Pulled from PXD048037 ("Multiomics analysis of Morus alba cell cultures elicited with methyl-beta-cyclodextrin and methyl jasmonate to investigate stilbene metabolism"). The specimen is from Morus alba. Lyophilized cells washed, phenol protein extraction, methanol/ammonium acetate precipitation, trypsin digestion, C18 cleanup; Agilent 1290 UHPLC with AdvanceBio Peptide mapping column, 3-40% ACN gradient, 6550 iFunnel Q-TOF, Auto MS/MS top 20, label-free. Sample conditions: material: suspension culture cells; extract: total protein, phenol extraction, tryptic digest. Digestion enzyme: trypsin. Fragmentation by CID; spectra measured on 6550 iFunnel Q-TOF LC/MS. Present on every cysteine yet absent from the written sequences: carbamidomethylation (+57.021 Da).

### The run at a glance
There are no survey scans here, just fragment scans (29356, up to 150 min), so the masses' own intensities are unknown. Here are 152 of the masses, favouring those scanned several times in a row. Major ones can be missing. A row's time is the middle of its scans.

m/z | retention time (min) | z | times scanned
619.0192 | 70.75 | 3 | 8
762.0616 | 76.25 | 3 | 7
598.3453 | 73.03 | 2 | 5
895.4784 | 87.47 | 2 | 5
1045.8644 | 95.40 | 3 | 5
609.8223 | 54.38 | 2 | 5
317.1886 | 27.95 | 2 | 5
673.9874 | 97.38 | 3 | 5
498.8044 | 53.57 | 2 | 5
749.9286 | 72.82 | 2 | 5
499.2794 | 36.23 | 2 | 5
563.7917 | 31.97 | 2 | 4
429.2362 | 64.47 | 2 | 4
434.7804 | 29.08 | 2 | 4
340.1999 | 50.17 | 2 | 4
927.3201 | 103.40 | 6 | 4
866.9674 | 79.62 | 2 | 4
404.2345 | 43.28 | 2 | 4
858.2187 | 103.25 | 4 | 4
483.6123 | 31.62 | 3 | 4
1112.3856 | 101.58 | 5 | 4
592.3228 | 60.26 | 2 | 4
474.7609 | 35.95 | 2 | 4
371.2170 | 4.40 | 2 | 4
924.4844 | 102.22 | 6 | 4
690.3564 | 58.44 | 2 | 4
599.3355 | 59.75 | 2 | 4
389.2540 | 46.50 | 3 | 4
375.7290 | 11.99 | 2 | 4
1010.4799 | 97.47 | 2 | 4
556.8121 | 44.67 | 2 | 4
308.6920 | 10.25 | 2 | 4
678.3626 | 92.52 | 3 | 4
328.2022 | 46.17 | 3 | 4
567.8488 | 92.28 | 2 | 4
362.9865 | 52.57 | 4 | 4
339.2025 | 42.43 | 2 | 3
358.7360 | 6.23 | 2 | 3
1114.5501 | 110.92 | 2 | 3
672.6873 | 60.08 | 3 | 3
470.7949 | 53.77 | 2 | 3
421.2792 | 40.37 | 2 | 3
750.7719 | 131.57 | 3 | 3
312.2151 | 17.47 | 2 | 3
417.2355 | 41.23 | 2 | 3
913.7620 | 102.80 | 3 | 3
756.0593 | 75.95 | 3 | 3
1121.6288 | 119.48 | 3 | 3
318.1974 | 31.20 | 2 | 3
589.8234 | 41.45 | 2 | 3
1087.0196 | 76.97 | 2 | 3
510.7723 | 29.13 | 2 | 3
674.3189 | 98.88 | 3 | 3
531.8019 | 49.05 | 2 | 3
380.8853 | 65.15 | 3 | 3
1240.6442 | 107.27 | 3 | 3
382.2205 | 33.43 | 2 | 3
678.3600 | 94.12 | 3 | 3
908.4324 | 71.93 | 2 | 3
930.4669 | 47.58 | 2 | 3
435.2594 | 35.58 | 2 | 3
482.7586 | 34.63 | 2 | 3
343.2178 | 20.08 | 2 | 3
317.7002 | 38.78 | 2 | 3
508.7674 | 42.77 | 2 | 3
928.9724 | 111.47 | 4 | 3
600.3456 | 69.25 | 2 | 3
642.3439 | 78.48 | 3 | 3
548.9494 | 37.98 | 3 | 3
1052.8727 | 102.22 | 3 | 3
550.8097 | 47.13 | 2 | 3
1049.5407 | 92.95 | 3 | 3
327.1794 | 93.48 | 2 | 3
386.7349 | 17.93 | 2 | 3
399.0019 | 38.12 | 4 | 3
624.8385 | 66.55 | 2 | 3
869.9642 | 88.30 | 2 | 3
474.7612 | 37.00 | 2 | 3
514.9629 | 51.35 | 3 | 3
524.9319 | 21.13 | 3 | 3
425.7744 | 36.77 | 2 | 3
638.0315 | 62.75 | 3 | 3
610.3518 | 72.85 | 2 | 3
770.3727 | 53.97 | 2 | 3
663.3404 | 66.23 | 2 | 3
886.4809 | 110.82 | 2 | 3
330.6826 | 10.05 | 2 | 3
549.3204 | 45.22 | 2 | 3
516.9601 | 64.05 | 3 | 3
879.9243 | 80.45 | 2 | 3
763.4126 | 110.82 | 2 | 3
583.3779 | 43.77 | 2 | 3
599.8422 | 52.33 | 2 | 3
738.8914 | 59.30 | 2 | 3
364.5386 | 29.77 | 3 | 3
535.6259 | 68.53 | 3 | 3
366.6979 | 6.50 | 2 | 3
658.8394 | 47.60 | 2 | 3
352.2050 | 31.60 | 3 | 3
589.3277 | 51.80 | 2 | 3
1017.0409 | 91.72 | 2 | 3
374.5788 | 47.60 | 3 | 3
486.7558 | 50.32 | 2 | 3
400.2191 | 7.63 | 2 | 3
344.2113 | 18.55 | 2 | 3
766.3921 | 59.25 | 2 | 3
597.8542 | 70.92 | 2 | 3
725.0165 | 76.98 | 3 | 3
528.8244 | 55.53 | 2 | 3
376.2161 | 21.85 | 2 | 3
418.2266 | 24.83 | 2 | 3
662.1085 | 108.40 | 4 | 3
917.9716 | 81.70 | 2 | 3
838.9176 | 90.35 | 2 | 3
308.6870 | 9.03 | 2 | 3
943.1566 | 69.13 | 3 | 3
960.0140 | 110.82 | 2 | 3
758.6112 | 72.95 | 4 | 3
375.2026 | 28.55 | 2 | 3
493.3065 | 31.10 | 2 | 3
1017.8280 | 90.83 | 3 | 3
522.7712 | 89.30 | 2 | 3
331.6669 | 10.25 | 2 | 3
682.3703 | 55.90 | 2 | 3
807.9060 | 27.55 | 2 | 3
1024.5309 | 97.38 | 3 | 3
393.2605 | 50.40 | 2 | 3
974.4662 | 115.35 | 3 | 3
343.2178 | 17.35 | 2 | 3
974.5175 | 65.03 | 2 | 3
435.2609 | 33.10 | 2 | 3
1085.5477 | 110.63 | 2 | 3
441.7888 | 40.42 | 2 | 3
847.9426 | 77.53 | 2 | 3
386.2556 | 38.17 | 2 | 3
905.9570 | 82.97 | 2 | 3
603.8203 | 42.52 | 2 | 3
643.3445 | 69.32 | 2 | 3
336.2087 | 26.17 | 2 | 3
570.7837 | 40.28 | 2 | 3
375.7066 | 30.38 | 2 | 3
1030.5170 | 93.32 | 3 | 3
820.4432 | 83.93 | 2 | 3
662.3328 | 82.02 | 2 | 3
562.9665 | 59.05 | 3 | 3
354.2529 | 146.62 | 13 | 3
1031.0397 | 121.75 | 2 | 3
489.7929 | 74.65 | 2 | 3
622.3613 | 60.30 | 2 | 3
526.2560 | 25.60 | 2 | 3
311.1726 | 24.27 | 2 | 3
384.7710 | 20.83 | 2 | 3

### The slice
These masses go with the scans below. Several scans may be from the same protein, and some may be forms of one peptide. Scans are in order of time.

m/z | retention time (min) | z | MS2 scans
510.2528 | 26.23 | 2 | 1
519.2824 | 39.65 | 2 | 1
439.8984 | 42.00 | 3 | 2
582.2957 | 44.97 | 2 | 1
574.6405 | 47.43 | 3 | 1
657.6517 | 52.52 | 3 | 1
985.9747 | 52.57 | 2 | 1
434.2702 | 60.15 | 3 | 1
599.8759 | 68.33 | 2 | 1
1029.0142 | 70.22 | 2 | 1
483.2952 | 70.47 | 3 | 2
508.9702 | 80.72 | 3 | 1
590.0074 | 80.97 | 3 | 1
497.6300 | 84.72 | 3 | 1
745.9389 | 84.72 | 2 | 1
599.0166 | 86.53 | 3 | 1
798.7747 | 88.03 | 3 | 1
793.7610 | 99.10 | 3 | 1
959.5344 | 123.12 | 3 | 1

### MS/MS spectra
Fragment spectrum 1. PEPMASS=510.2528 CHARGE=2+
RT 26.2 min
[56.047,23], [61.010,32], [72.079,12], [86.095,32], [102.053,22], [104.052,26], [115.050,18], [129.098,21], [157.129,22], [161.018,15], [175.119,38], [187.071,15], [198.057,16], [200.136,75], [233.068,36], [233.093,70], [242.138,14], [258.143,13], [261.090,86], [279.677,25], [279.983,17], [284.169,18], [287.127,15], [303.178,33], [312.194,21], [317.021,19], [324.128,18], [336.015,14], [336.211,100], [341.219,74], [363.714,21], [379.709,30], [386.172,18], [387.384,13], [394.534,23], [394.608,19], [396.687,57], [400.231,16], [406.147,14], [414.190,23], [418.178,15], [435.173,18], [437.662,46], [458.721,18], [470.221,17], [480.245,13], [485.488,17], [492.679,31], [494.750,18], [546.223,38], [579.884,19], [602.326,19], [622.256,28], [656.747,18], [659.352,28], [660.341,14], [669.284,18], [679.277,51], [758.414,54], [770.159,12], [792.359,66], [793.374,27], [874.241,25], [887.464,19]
Sequence: MEVGEGIQR as its M+1 isotope
Posterior probability: 0.90
Alternative assignments: NLIGEASCR 0.05
Different peptides fit this precursor.
Source protein: Elongation factor Ts, mitochondrial (EFTS, W9S906, Morus notabilis)
What each peak is under the best match:
b2 261.09
a2 233.09
y7 758.41
y1 175.12
b5 546.22
y2 303.18
imm L/I 86.10
y7++ 379.71
y6 659.35
imm M 104.05
y5 602.33
y8 887.46
imm V 72.08

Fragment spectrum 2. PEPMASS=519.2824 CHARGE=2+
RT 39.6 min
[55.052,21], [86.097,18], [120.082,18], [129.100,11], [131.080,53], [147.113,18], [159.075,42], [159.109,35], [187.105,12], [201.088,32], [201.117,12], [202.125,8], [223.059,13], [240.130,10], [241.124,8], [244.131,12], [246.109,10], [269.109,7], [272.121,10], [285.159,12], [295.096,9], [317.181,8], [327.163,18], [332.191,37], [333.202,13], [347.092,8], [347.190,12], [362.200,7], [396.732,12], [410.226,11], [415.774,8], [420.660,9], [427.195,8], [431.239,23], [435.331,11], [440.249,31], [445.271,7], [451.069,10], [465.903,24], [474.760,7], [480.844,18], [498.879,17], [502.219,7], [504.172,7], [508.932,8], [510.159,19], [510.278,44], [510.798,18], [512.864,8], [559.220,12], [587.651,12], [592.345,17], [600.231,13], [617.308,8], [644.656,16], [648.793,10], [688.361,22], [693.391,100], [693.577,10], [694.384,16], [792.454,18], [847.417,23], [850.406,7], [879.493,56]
Sequence: SASVTFLGQK
Posterior probability: 0.90
Alternative assignments: none in contention
Source protein: Beta-galactosidase (L484_008787, W9SXA5, Morus notabilis)
What each peak is:
y6 693.39
y8 879.49
a2 131.08
prec-H2O++ 510.28
b2 159.08
y3 332.19
y8++ 440.25
y8-H2O++ 431.24
b7-H2O 688.36
imm F 120.08
imm L/I 86.10
y1 147.11
b4-H2O 327.16
y7 792.45
y5 592.35
int. SV 187.11
y7++ 396.73
b3 246.11
y4 445.27

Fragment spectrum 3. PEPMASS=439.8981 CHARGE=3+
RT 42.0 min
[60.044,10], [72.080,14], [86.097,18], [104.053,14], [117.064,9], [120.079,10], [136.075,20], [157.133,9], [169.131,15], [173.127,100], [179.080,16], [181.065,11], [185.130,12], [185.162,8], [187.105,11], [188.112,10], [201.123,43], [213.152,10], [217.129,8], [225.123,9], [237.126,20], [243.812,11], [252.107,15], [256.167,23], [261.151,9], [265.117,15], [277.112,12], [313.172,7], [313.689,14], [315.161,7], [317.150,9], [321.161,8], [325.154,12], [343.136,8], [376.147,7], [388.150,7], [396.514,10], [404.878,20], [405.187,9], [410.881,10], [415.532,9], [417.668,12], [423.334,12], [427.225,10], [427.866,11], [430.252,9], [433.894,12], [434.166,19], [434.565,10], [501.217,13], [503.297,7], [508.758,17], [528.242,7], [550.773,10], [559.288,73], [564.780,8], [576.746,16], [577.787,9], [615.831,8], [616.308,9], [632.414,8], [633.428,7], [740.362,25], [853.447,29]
Sequence: SLTYLDLNHNK
Posterior probability: 0.99
Alternative assignments: none in contention
Source protein: Polygalacturonase inhibitor (L484_028061, W9SWB8, Morus notabilis)
What each peak is:
a2 173.13
y9++ 559.29
b2 201.12
y7 853.45
y6 740.36
imm Y 136.08
imm L/I 86.10
y8++ 508.76
int. NH 252.11
int. TY 265.12
prec-H2O+++ 433.89
a1 60.04
y7++ 427.23
y9-NH3++ 550.77
y2 261.15
b10-NH3++ 577.79
y10++ 615.83
y5++ 313.17

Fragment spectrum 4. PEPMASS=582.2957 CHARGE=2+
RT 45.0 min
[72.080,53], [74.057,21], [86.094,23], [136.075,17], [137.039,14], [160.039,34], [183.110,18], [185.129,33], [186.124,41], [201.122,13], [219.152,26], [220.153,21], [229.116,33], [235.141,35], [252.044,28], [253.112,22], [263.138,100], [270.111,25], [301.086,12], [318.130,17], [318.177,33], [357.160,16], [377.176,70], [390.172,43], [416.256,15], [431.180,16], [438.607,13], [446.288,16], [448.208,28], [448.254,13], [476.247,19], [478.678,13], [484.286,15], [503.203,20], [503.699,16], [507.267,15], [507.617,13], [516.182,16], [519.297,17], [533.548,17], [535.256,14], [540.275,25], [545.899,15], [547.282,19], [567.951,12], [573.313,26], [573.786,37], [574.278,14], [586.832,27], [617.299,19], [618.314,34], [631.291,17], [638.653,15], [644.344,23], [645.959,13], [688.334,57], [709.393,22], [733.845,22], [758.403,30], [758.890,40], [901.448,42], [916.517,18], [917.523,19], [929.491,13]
Sequence: VYNVAGGIHAY
Posterior probability: 0.98
Alternative assignments: none in contention
Source protein: Chaperone surA (L484_004376, W9RAX5, Morus notabilis)
What each peak is:
b2 263.14
b3 377.18
y7 688.33
imm V 72.08
y3 390.17
y9 901.45
prec-NH3++ 573.79
a2 235.14
imm L/I 86.09
y2 253.11
b4 476.25
y6 617.30
b5 547.28
imm Y 136.08
a4 448.25

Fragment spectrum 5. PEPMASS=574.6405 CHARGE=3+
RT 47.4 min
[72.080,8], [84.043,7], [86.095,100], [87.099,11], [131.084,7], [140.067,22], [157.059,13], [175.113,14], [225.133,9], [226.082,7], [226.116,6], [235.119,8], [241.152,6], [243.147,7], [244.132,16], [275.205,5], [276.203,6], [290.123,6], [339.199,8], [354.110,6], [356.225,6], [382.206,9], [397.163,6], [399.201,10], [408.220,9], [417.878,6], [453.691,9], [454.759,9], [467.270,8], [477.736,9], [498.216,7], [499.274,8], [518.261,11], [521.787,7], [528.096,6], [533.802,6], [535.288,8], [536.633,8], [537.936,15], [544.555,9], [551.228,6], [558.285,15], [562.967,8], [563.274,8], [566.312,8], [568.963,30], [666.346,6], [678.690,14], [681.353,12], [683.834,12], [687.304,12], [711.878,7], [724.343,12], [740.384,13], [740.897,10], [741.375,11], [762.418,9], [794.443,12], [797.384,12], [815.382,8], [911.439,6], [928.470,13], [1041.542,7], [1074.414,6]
Sequence: NKLEGDASLLFGSDKK
Posterior probability: 0.90
Alternative assignments: none in contention
Source protein: Polygalacturonase inhibitor (L484_028061, W9SWB8, Morus notabilis)
What each peak is:
imm L/I 86.10
prec-NH3+++ 568.96
y14++ 740.38
b9 928.47
y6 681.35
y7 794.44
y13++ 683.83
b14++ 724.34
b8-H2O 797.38
imm L/I isotope 87.10
b8-H2O++ 399.20
b2-H2O 225.13
b3-NH3 339.20
b4-H2O 467.27
b8 815.38
b10 1041.54
b2 243.15
imm E-H2O 84.04
b9-NH3 911.44
b3 356.23
b2-NH3 226.12
y2 275.21

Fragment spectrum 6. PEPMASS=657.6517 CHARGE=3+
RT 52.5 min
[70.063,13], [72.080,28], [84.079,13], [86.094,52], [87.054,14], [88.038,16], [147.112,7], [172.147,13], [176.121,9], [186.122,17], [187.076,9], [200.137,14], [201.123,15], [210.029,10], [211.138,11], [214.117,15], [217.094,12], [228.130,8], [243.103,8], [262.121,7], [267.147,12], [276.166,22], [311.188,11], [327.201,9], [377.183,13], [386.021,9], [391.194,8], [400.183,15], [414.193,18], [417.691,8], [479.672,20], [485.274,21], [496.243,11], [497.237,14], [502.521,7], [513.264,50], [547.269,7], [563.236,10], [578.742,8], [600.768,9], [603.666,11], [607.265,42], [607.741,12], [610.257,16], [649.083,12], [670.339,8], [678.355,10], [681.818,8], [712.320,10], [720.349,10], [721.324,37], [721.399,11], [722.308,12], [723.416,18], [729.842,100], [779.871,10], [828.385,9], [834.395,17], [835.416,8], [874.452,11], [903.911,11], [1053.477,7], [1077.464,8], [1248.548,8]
Sequence: ADLNVPLGDNQNITDDTR
Posterior probability: 0.90
Alternative assignments: none in contention
Source protein: Phosphoglycerate kinase (L484_003011, W9R524, Morus notabilis)
What each peak is:
y13++ 729.84
imm L/I 86.09
b5 513.26
y5 607.27
y13-NH3++ 721.32
imm V 72.08
y2 276.17
a5 485.27
b4 414.19
int. NV-CO 186.12
y7 834.40
imm D 88.04
int. LGDN 400.18
int. NV 214.12
imm N 87.05
int. PLGDN 497.24
imm P 70.06
b5-NH3 496.24
y6 720.35
int. LNV 327.20
y11 1248.55
y3 391.19

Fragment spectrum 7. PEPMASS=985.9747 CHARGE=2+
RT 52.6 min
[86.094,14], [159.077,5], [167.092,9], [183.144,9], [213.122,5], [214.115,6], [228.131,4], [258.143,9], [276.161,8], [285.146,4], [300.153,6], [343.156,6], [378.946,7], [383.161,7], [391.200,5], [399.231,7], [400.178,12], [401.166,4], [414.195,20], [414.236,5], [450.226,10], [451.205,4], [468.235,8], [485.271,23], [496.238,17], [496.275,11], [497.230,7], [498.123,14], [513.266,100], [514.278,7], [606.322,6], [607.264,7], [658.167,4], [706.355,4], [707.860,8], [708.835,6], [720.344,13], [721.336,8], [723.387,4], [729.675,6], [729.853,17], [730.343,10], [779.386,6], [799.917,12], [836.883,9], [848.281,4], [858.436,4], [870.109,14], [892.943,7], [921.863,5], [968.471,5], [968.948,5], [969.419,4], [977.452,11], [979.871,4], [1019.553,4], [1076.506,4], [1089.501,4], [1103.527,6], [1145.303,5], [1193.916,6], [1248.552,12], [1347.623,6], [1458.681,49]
The same neutral mass as scan 6, at another charge and at about the same time. Shared peaks include scan 6's b4, b5, y3, y5, y6, y11 and y13++.
Sequence: ADLNVPLGDNQNITDDTR
Posterior probability: 0.99
Alternative assignments: none in contention
Source protein: Phosphoglycerate kinase (L484_003011, W9R524, Morus notabilis)
What each peak is:
b5 513.27
y13 1458.68
a5 485.27
b4 414.20
y13++ 729.85
b5-NH3 496.24
imm L/I 86.09
y6 720.34
y11 1248.55
prec-NH3++ 977.45
y13-NH3++ 721.34
y16++ 892.94
y5 607.26
b3 300.15
y14++ 779.39
a2 159.08
y3 391.20
y9 1076.51

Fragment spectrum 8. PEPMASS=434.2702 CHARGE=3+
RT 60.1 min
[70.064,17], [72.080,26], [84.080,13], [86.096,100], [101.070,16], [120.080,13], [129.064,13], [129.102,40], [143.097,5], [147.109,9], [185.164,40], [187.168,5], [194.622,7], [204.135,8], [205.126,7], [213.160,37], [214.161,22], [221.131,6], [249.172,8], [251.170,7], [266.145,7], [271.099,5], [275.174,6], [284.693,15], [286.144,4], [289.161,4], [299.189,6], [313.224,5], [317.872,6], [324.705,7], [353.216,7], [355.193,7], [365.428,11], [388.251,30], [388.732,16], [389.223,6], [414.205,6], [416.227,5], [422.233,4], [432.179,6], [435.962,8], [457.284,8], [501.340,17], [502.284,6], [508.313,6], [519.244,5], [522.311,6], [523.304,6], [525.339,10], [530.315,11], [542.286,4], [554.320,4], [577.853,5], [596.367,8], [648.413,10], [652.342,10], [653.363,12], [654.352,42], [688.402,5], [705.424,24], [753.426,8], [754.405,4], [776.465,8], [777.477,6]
Sequence: LKPSVAGFLLQK
Posterior probability: 0.99
Alternative assignments: none in contention
Source protein: Phosphoglycerate kinase (L484_003011, W9R524, Morus notabilis)
What each peak is:
imm L/I 86.10
y1-H2O 129.10
y3 388.25
imm V 72.08
y6 705.42
y4 501.34
imm P 70.06
y7++ 388.73
imm Q 101.07
imm K-NH3 84.08
imm F 120.08
y10++ 530.32
b5 525.34
y5 648.41
y7 776.47
b9++ 457.28
b6 596.37
b4-NH3++ 205.13
y6++ 353.22
y5++ 324.71
y4++ 251.17
y2 275.17
b5-NH3 508.31
y6-NH3 688.40
b11++ 577.85

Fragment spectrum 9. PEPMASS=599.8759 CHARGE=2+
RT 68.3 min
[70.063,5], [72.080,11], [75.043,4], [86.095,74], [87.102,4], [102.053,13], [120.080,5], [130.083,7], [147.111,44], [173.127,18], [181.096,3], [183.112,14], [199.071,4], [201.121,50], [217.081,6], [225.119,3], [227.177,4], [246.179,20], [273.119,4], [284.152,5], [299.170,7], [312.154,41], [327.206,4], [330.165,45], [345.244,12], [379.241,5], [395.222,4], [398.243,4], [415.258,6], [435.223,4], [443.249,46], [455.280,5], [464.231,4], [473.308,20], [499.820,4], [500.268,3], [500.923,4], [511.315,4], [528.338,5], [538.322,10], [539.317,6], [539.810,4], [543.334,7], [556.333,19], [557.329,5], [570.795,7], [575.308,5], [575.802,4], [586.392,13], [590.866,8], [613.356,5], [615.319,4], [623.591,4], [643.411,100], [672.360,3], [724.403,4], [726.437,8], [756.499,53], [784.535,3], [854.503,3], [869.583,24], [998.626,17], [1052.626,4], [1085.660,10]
Sequence: LSELLGIQVVK
Posterior probability: 0.99
Alternative assignments: none in contention
Source protein: Phosphoglycerate kinase (L484_003011, W9R524, Morus notabilis)
What each peak is:
y6 643.41
imm L/I 86.10
y7 756.50
b2 201.12
b4 443.25
b3 330.17
y1 147.11
b3-H2O 312.15
y8 869.58
y4 473.31
y2 246.18
b5 556.33
a2 173.13
y9 998.63
b2-H2O 183.11
y5 586.39
y3 345.24
imm V 72.08
b5-H2O 538.32
y10 1085.66
prec-H2O++ 590.87
b7 726.44
y10++ 543.33
int. GIQ 299.17
int. SE 217.08
a4 415.26
b6 613.36
a5 528.34
b10 1052.63
int. LL 227.18
int. SE-H2O 199.07
y9++ 499.82
b8 854.50

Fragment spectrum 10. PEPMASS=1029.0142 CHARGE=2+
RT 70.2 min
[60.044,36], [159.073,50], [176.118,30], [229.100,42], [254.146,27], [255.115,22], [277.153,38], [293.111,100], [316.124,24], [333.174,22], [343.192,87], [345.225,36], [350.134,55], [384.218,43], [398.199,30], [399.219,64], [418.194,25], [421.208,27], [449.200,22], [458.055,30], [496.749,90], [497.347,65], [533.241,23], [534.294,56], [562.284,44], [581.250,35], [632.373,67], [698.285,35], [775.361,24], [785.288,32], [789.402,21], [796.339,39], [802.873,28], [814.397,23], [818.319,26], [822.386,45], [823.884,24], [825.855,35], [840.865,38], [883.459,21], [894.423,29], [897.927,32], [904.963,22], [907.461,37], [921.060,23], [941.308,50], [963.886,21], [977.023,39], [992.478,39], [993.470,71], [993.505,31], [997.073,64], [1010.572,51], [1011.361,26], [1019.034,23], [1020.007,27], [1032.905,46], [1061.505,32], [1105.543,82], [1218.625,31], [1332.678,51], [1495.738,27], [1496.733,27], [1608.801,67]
Sequence: YEGVLYNINTEESSIGLR
Posterior probability: 0.99
Alternative assignments: none in contention
Source protein: Protein decapping 5 (L484_022940, W9QTF9, Morus notabilis)
What each peak is:
b2 293.11
y10 1105.54
y6 632.37
y14 1608.80
int. EGVL 399.22
b3 350.13
y12 1332.68
b5 562.28
imm S 60.04
y3 345.23
y11 1218.63
prec-H2O++ 1020.01
a4 421.21
y13 isotope 1496.73
y13 1495.74
b4 449.20

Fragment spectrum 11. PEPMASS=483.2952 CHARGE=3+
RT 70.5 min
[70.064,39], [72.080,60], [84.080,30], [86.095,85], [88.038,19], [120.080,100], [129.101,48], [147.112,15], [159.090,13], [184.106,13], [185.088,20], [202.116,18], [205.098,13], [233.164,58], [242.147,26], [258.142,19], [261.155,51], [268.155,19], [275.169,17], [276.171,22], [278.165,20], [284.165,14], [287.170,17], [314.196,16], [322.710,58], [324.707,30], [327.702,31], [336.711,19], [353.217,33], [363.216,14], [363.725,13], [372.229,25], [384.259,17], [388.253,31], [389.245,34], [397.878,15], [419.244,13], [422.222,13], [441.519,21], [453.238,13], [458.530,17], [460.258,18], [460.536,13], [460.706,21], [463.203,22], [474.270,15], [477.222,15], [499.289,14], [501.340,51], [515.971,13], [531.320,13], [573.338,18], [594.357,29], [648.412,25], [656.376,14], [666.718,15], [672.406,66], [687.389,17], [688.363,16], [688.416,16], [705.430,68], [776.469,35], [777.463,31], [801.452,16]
Compared with scan 8, this peptide measures about 147.08 Da heavier. Shared peaks include that scan's y2, y3, y4, y5, y5++, y6, y6++ and y7. Moved by the same mass: scan 8's b5 to 672.41 (b6 here).
Sequence: FLKPSVAGFLLQK
Posterior probability: 0.99
Alternative assignments: none in contention
Source protein: Phosphoglycerate kinase (L484_003011, W9R524, Morus notabilis)
What each peak is:
imm F 120.08
imm L/I 86.10
y6 705.43
b6 672.41
imm V 72.08
a2 233.16
b2 261.16
y4 501.34
y1-H2O 129.10
imm P 70.06
y7 776.47
y6++ 353.22
b6-H2O++ 327.70
y3 388.25
y5++ 324.71
imm K-NH3 84.08
y11++ 594.36
int. LQ 242.15
y5 648.41
b7++ 372.23
b5-H2O++ 278.17
b6++ 336.71
y2-NH3 258.14
b5 573.34
y2 275.17
b5++ 287.17
y6-NH3 688.42
y1 147.11
b9++ 474.27
b7-H2O++ 363.22
int. GF 205.10

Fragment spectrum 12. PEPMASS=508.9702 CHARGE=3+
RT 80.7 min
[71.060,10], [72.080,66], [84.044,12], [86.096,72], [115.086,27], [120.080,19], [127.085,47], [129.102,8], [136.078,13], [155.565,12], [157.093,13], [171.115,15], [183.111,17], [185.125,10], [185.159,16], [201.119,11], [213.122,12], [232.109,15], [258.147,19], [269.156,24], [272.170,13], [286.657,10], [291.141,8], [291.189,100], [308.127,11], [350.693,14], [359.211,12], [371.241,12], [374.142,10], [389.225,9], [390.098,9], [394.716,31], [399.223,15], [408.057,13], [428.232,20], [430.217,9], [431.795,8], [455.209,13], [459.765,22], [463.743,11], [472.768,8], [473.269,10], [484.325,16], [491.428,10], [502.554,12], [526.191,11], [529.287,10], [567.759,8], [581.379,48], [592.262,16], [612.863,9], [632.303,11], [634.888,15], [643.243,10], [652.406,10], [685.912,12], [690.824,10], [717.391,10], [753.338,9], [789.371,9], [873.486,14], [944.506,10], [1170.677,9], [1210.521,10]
Sequence: GVTPK[Carbamyl]FSLAPLVPR
Posterior probability: 0.70
Alternative assignments: something unlisted 0.30
Source protein: Phosphoglycerate kinase (L484_003011, W9R524, Morus notabilis), if the peptide is right
What each peak is:
y5++ 291.19
imm L/I 86.10
imm V 72.08
y5 581.38
b8-H2O++ 428.23
imm F 120.08
b3 258.15
y4 484.33
b8 873.49
y2 272.17
y3 371.24
b9 944.51
y6 652.41
y10 1170.68
b9++ 472.77
a2 129.10

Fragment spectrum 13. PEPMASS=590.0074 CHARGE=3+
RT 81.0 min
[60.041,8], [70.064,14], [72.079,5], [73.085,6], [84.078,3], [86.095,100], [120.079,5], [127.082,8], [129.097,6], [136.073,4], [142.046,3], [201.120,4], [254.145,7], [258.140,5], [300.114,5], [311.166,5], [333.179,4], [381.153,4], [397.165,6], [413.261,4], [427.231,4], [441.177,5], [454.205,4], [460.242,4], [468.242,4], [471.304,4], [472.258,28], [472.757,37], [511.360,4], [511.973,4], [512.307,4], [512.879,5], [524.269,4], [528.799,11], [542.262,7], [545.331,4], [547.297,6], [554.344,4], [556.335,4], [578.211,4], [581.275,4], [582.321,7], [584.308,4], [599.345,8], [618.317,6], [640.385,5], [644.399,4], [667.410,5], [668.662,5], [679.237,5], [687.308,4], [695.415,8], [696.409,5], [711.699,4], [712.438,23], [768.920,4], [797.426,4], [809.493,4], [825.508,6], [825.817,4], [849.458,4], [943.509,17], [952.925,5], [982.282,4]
Sequence: unassigned

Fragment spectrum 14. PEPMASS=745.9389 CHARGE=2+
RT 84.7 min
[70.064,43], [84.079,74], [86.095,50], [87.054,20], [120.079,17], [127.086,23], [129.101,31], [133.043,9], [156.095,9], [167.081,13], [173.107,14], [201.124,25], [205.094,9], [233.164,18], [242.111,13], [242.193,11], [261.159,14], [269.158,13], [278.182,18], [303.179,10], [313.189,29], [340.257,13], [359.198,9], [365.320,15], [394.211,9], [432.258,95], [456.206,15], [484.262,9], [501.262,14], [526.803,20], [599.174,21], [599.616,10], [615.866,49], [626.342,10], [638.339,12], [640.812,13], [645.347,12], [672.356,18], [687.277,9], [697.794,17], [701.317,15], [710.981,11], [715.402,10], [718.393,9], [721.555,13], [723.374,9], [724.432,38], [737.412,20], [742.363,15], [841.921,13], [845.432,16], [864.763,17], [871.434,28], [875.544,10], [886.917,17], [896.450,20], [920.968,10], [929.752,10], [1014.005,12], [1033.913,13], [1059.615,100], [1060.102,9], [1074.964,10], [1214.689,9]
Sequence: no reliable match

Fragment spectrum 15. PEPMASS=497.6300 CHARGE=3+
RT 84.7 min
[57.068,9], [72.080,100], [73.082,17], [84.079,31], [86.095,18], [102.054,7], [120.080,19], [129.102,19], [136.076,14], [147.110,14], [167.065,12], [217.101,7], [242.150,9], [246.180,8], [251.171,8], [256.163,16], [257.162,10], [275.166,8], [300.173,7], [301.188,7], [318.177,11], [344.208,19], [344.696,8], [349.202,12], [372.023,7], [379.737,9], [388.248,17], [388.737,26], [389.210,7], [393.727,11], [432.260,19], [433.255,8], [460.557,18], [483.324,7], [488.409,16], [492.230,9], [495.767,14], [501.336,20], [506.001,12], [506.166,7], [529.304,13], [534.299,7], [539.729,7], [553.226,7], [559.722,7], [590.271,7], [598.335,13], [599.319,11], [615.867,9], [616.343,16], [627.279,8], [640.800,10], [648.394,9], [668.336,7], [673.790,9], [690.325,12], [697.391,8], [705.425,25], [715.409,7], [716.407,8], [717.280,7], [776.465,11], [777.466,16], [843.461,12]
Sequence: [Carbamyl]-FLKPSVAGFLLQK
Posterior probability: 0.50
Alternative assignments: FLK[Carbamyl]PSVAGFLLQK 0.30; something unlisted 0.20
Positional isomers that this scan does not fully resolve.
Source protein: Phosphoglycerate kinase (L484_003011, W9R524, Morus notabilis), if the peptide is right
What each peak is under the best match:
imm V 72.08
imm K-NH3 84.08
y7++ 388.74
y6 705.43
y4 501.34
b3 432.26
imm F 120.08
y1-H2O 129.10
imm L/I 86.10
y3 388.25
imm V isotope 73.08
b5 616.34
y1 147.11
b9++ 495.77
b4 529.30
b5-H2O 598.34
b6-H2O++ 349.20
b8 843.46
y7 776.47
b5-NH3 599.32
int. GFL 318.18
b7++ 393.73
int. LQ 242.15
y5 648.39
y2 275.17
y4++ 251.17
b6-H2O 697.39
y6-NH3++ 344.70
b6 715.41
y4-H2O 483.32

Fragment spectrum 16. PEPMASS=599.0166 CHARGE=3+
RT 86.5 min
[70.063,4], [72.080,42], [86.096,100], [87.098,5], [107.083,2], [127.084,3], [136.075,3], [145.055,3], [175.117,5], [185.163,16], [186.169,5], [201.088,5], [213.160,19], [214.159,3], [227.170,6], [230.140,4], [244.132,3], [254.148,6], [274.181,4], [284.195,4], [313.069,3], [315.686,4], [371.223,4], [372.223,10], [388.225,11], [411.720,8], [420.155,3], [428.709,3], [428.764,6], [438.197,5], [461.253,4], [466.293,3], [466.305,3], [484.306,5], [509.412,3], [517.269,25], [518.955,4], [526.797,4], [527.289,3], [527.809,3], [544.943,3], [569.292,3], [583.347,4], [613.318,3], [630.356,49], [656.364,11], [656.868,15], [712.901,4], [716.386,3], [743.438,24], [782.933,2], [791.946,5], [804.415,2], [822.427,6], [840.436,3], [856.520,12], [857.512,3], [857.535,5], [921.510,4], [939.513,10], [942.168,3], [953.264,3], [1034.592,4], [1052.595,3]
Sequence: LVASLPDGSVLLLENVR
Posterior probability: 0.99
Alternative assignments: none in contention
Source protein: Phosphoglycerate kinase (L484_003011, W9R524, Morus notabilis)
What each peak is:
imm L/I 86.10
y5 630.36
imm V 72.08
y4 517.27
y6 743.44
b2 213.16
a2 185.16
y12++ isotope 656.87
y7 856.52
y3 388.23
y12++ 656.36
y6++ 372.22
b10 939.51
y7++ 428.76
b9-H2O 822.43
y15++ 791.95
b5 484.31
imm L/I isotope 87.10
a2 isotope 186.17
y1 175.12
y5++ 315.69
b4 371.22
b11-H2O 1034.59
b3 284.20
y13++ 712.90
y2 274.18
b10-H2O 921.51
imm P 70.06
b9 840.44
y5-NH3 613.32
b11 1052.60
int. PDGSVL 569.29
b5-H2O 466.31
y15-H2O++ 782.93

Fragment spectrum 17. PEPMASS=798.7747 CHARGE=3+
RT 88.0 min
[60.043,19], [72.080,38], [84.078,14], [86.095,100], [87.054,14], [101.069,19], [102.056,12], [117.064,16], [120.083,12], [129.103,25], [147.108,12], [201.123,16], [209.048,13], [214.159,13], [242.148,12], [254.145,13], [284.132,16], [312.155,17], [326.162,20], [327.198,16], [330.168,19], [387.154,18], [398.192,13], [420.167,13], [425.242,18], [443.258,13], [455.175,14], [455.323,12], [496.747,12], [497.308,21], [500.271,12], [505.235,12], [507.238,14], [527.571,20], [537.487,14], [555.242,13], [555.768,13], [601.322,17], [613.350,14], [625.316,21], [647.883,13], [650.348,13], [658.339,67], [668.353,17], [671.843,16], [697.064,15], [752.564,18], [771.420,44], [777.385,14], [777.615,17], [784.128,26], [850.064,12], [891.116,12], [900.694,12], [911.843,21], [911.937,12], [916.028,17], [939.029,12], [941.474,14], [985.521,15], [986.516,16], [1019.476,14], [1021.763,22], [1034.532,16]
Sequence: LSELLGIQVVK[Carbamyl]ADDVIGPEVEK
Posterior probability: 0.35
Alternative assignments: something unlisted 0.65
Source protein: Phosphoglycerate kinase (L484_003011, W9R524, Morus notabilis), if the peptide is right
What each peak is:
imm L/I 86.10
y6 658.34
y7 771.42
imm V 72.08
y1-H2O 129.10
imm S 60.04
b3 330.17
b4-H2O 425.24
b3-H2O 312.16
y5 601.32
b2 201.12
y12++ 671.84
y9 isotope 986.52
y9 985.52
b6 613.35
b12++ 647.88
b4 443.26
imm E 102.06

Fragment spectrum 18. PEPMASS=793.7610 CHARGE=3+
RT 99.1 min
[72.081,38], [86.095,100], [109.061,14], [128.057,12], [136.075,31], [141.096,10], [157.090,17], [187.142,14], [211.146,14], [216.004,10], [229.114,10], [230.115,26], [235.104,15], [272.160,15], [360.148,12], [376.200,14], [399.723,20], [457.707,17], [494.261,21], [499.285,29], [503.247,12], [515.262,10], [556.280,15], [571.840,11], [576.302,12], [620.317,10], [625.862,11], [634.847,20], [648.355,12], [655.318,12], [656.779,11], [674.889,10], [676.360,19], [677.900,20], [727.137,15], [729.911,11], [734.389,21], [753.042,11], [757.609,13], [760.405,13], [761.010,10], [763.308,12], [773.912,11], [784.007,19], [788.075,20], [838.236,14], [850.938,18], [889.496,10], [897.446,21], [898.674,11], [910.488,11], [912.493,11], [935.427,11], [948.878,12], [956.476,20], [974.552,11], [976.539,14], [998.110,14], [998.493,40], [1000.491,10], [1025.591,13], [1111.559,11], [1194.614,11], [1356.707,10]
Sequence: LTFSVLHNIVSGLTYSNTVWK
Posterior probability: 0.90
Alternative assignments: none in contention
Source protein: Rho GDP-dissociation inhibitor 1 (L484_005939, W9QSX4, Morus notabilis)
What each peak is:
imm L/I 86.10
y8 998.49
imm V 72.08
imm Y 136.08
y7 897.45
y6 734.39
b7++ 399.72
b12++ 634.85
prec-NH3+++ 788.08
y15-H2O++ 850.94
int. GLT 272.16
a2 187.14
b9 1025.59
b8 912.49
y9 1111.56

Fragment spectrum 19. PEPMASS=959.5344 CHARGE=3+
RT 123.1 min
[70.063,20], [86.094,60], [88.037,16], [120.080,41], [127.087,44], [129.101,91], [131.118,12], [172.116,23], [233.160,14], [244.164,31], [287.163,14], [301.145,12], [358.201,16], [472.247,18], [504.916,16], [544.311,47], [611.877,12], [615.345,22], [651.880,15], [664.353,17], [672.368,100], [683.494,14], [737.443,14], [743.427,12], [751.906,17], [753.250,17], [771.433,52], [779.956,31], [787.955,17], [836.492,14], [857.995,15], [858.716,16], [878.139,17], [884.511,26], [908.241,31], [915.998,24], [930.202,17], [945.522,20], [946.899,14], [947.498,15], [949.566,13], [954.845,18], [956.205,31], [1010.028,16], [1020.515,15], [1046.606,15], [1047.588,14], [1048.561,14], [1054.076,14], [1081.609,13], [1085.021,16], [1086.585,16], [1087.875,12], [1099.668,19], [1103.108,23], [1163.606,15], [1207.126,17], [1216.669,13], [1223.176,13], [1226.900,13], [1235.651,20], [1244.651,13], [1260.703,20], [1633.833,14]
Sequence: not identified

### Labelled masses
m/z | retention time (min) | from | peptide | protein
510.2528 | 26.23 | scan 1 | MEVGEGIQR as its M+1 isotope | EFTS
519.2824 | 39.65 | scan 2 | SASVTFLGQK | Beta-galactosidase (W9SXA5)
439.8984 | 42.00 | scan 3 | SLTYLDLNHNK | Polygalacturonase inhibitor (W9SWB8)
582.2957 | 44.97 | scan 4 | VYNVAGGIHAY | Chaperone surA (W9RAX5)
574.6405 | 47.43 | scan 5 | NKLEGDASLLFGSDKK | Polygalacturonase inhibitor (W9SWB8)
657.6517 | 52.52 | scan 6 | ADLNVPLGDNQNITDDTR | Phosphoglycerate kinase (W9R524)
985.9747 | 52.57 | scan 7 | ADLNVPLGDNQNITDDTR | Phosphoglycerate kinase (W9R524)
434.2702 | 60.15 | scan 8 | LKPSVAGFLLQK | Phosphoglycerate kinase (W9R524)
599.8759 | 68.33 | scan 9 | LSELLGIQVVK | Phosphoglycerate kinase (W9R524)
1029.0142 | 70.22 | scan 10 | YEGVLYNINTEESSIGLR | Protein decapping 5 (W9QTF9)
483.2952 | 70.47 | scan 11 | FLKPSVAGFLLQK | Phosphoglycerate kinase (W9R524)
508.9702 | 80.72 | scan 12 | GVTPK[Carbamyl]FSLAPLVPR (uncertain) | Phosphoglycerate kinase (W9R524), if the peptide is right
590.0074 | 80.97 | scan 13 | unknown | -
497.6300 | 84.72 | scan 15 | [Carbamyl]-FLKPSVAGFLLQK (only a guess) | Phosphoglycerate kinase (W9R524), if the peptide is right
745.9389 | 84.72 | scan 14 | unknown | -
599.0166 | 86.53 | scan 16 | LVASLPDGSVLLLENVR | Phosphoglycerate kinase (W9R524)
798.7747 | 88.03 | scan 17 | LSELLGIQVVK[Carbamyl]ADDVIGPEVEK (only a guess) | Phosphoglycerate kinase (W9R524), if the peptide is right
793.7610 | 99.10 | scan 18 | LTFSVLHNIVSGLTYSNTVWK | Rho GDP-dissociation inhibitor 1 (W9QSX4)
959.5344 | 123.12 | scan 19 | unknown | -

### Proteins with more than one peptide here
- Scans 3 and 5: 2 peptides of Polygalacturonase inhibitor (L484_028061, W9SWB8, Morus notabilis). These scans cover residues 225-240 and 264-274 of its 332 residues.
- Scans 6, 7, 8, 9, 11 and 16: 5 peptides of Phosphoglycerate kinase (L484_003011, W9R524, Morus notabilis). These scans cover residues 96-113, 156-166, 178-194 and 238-250 of its 478 residues. Scans 12, 15 and 17 may belong here too.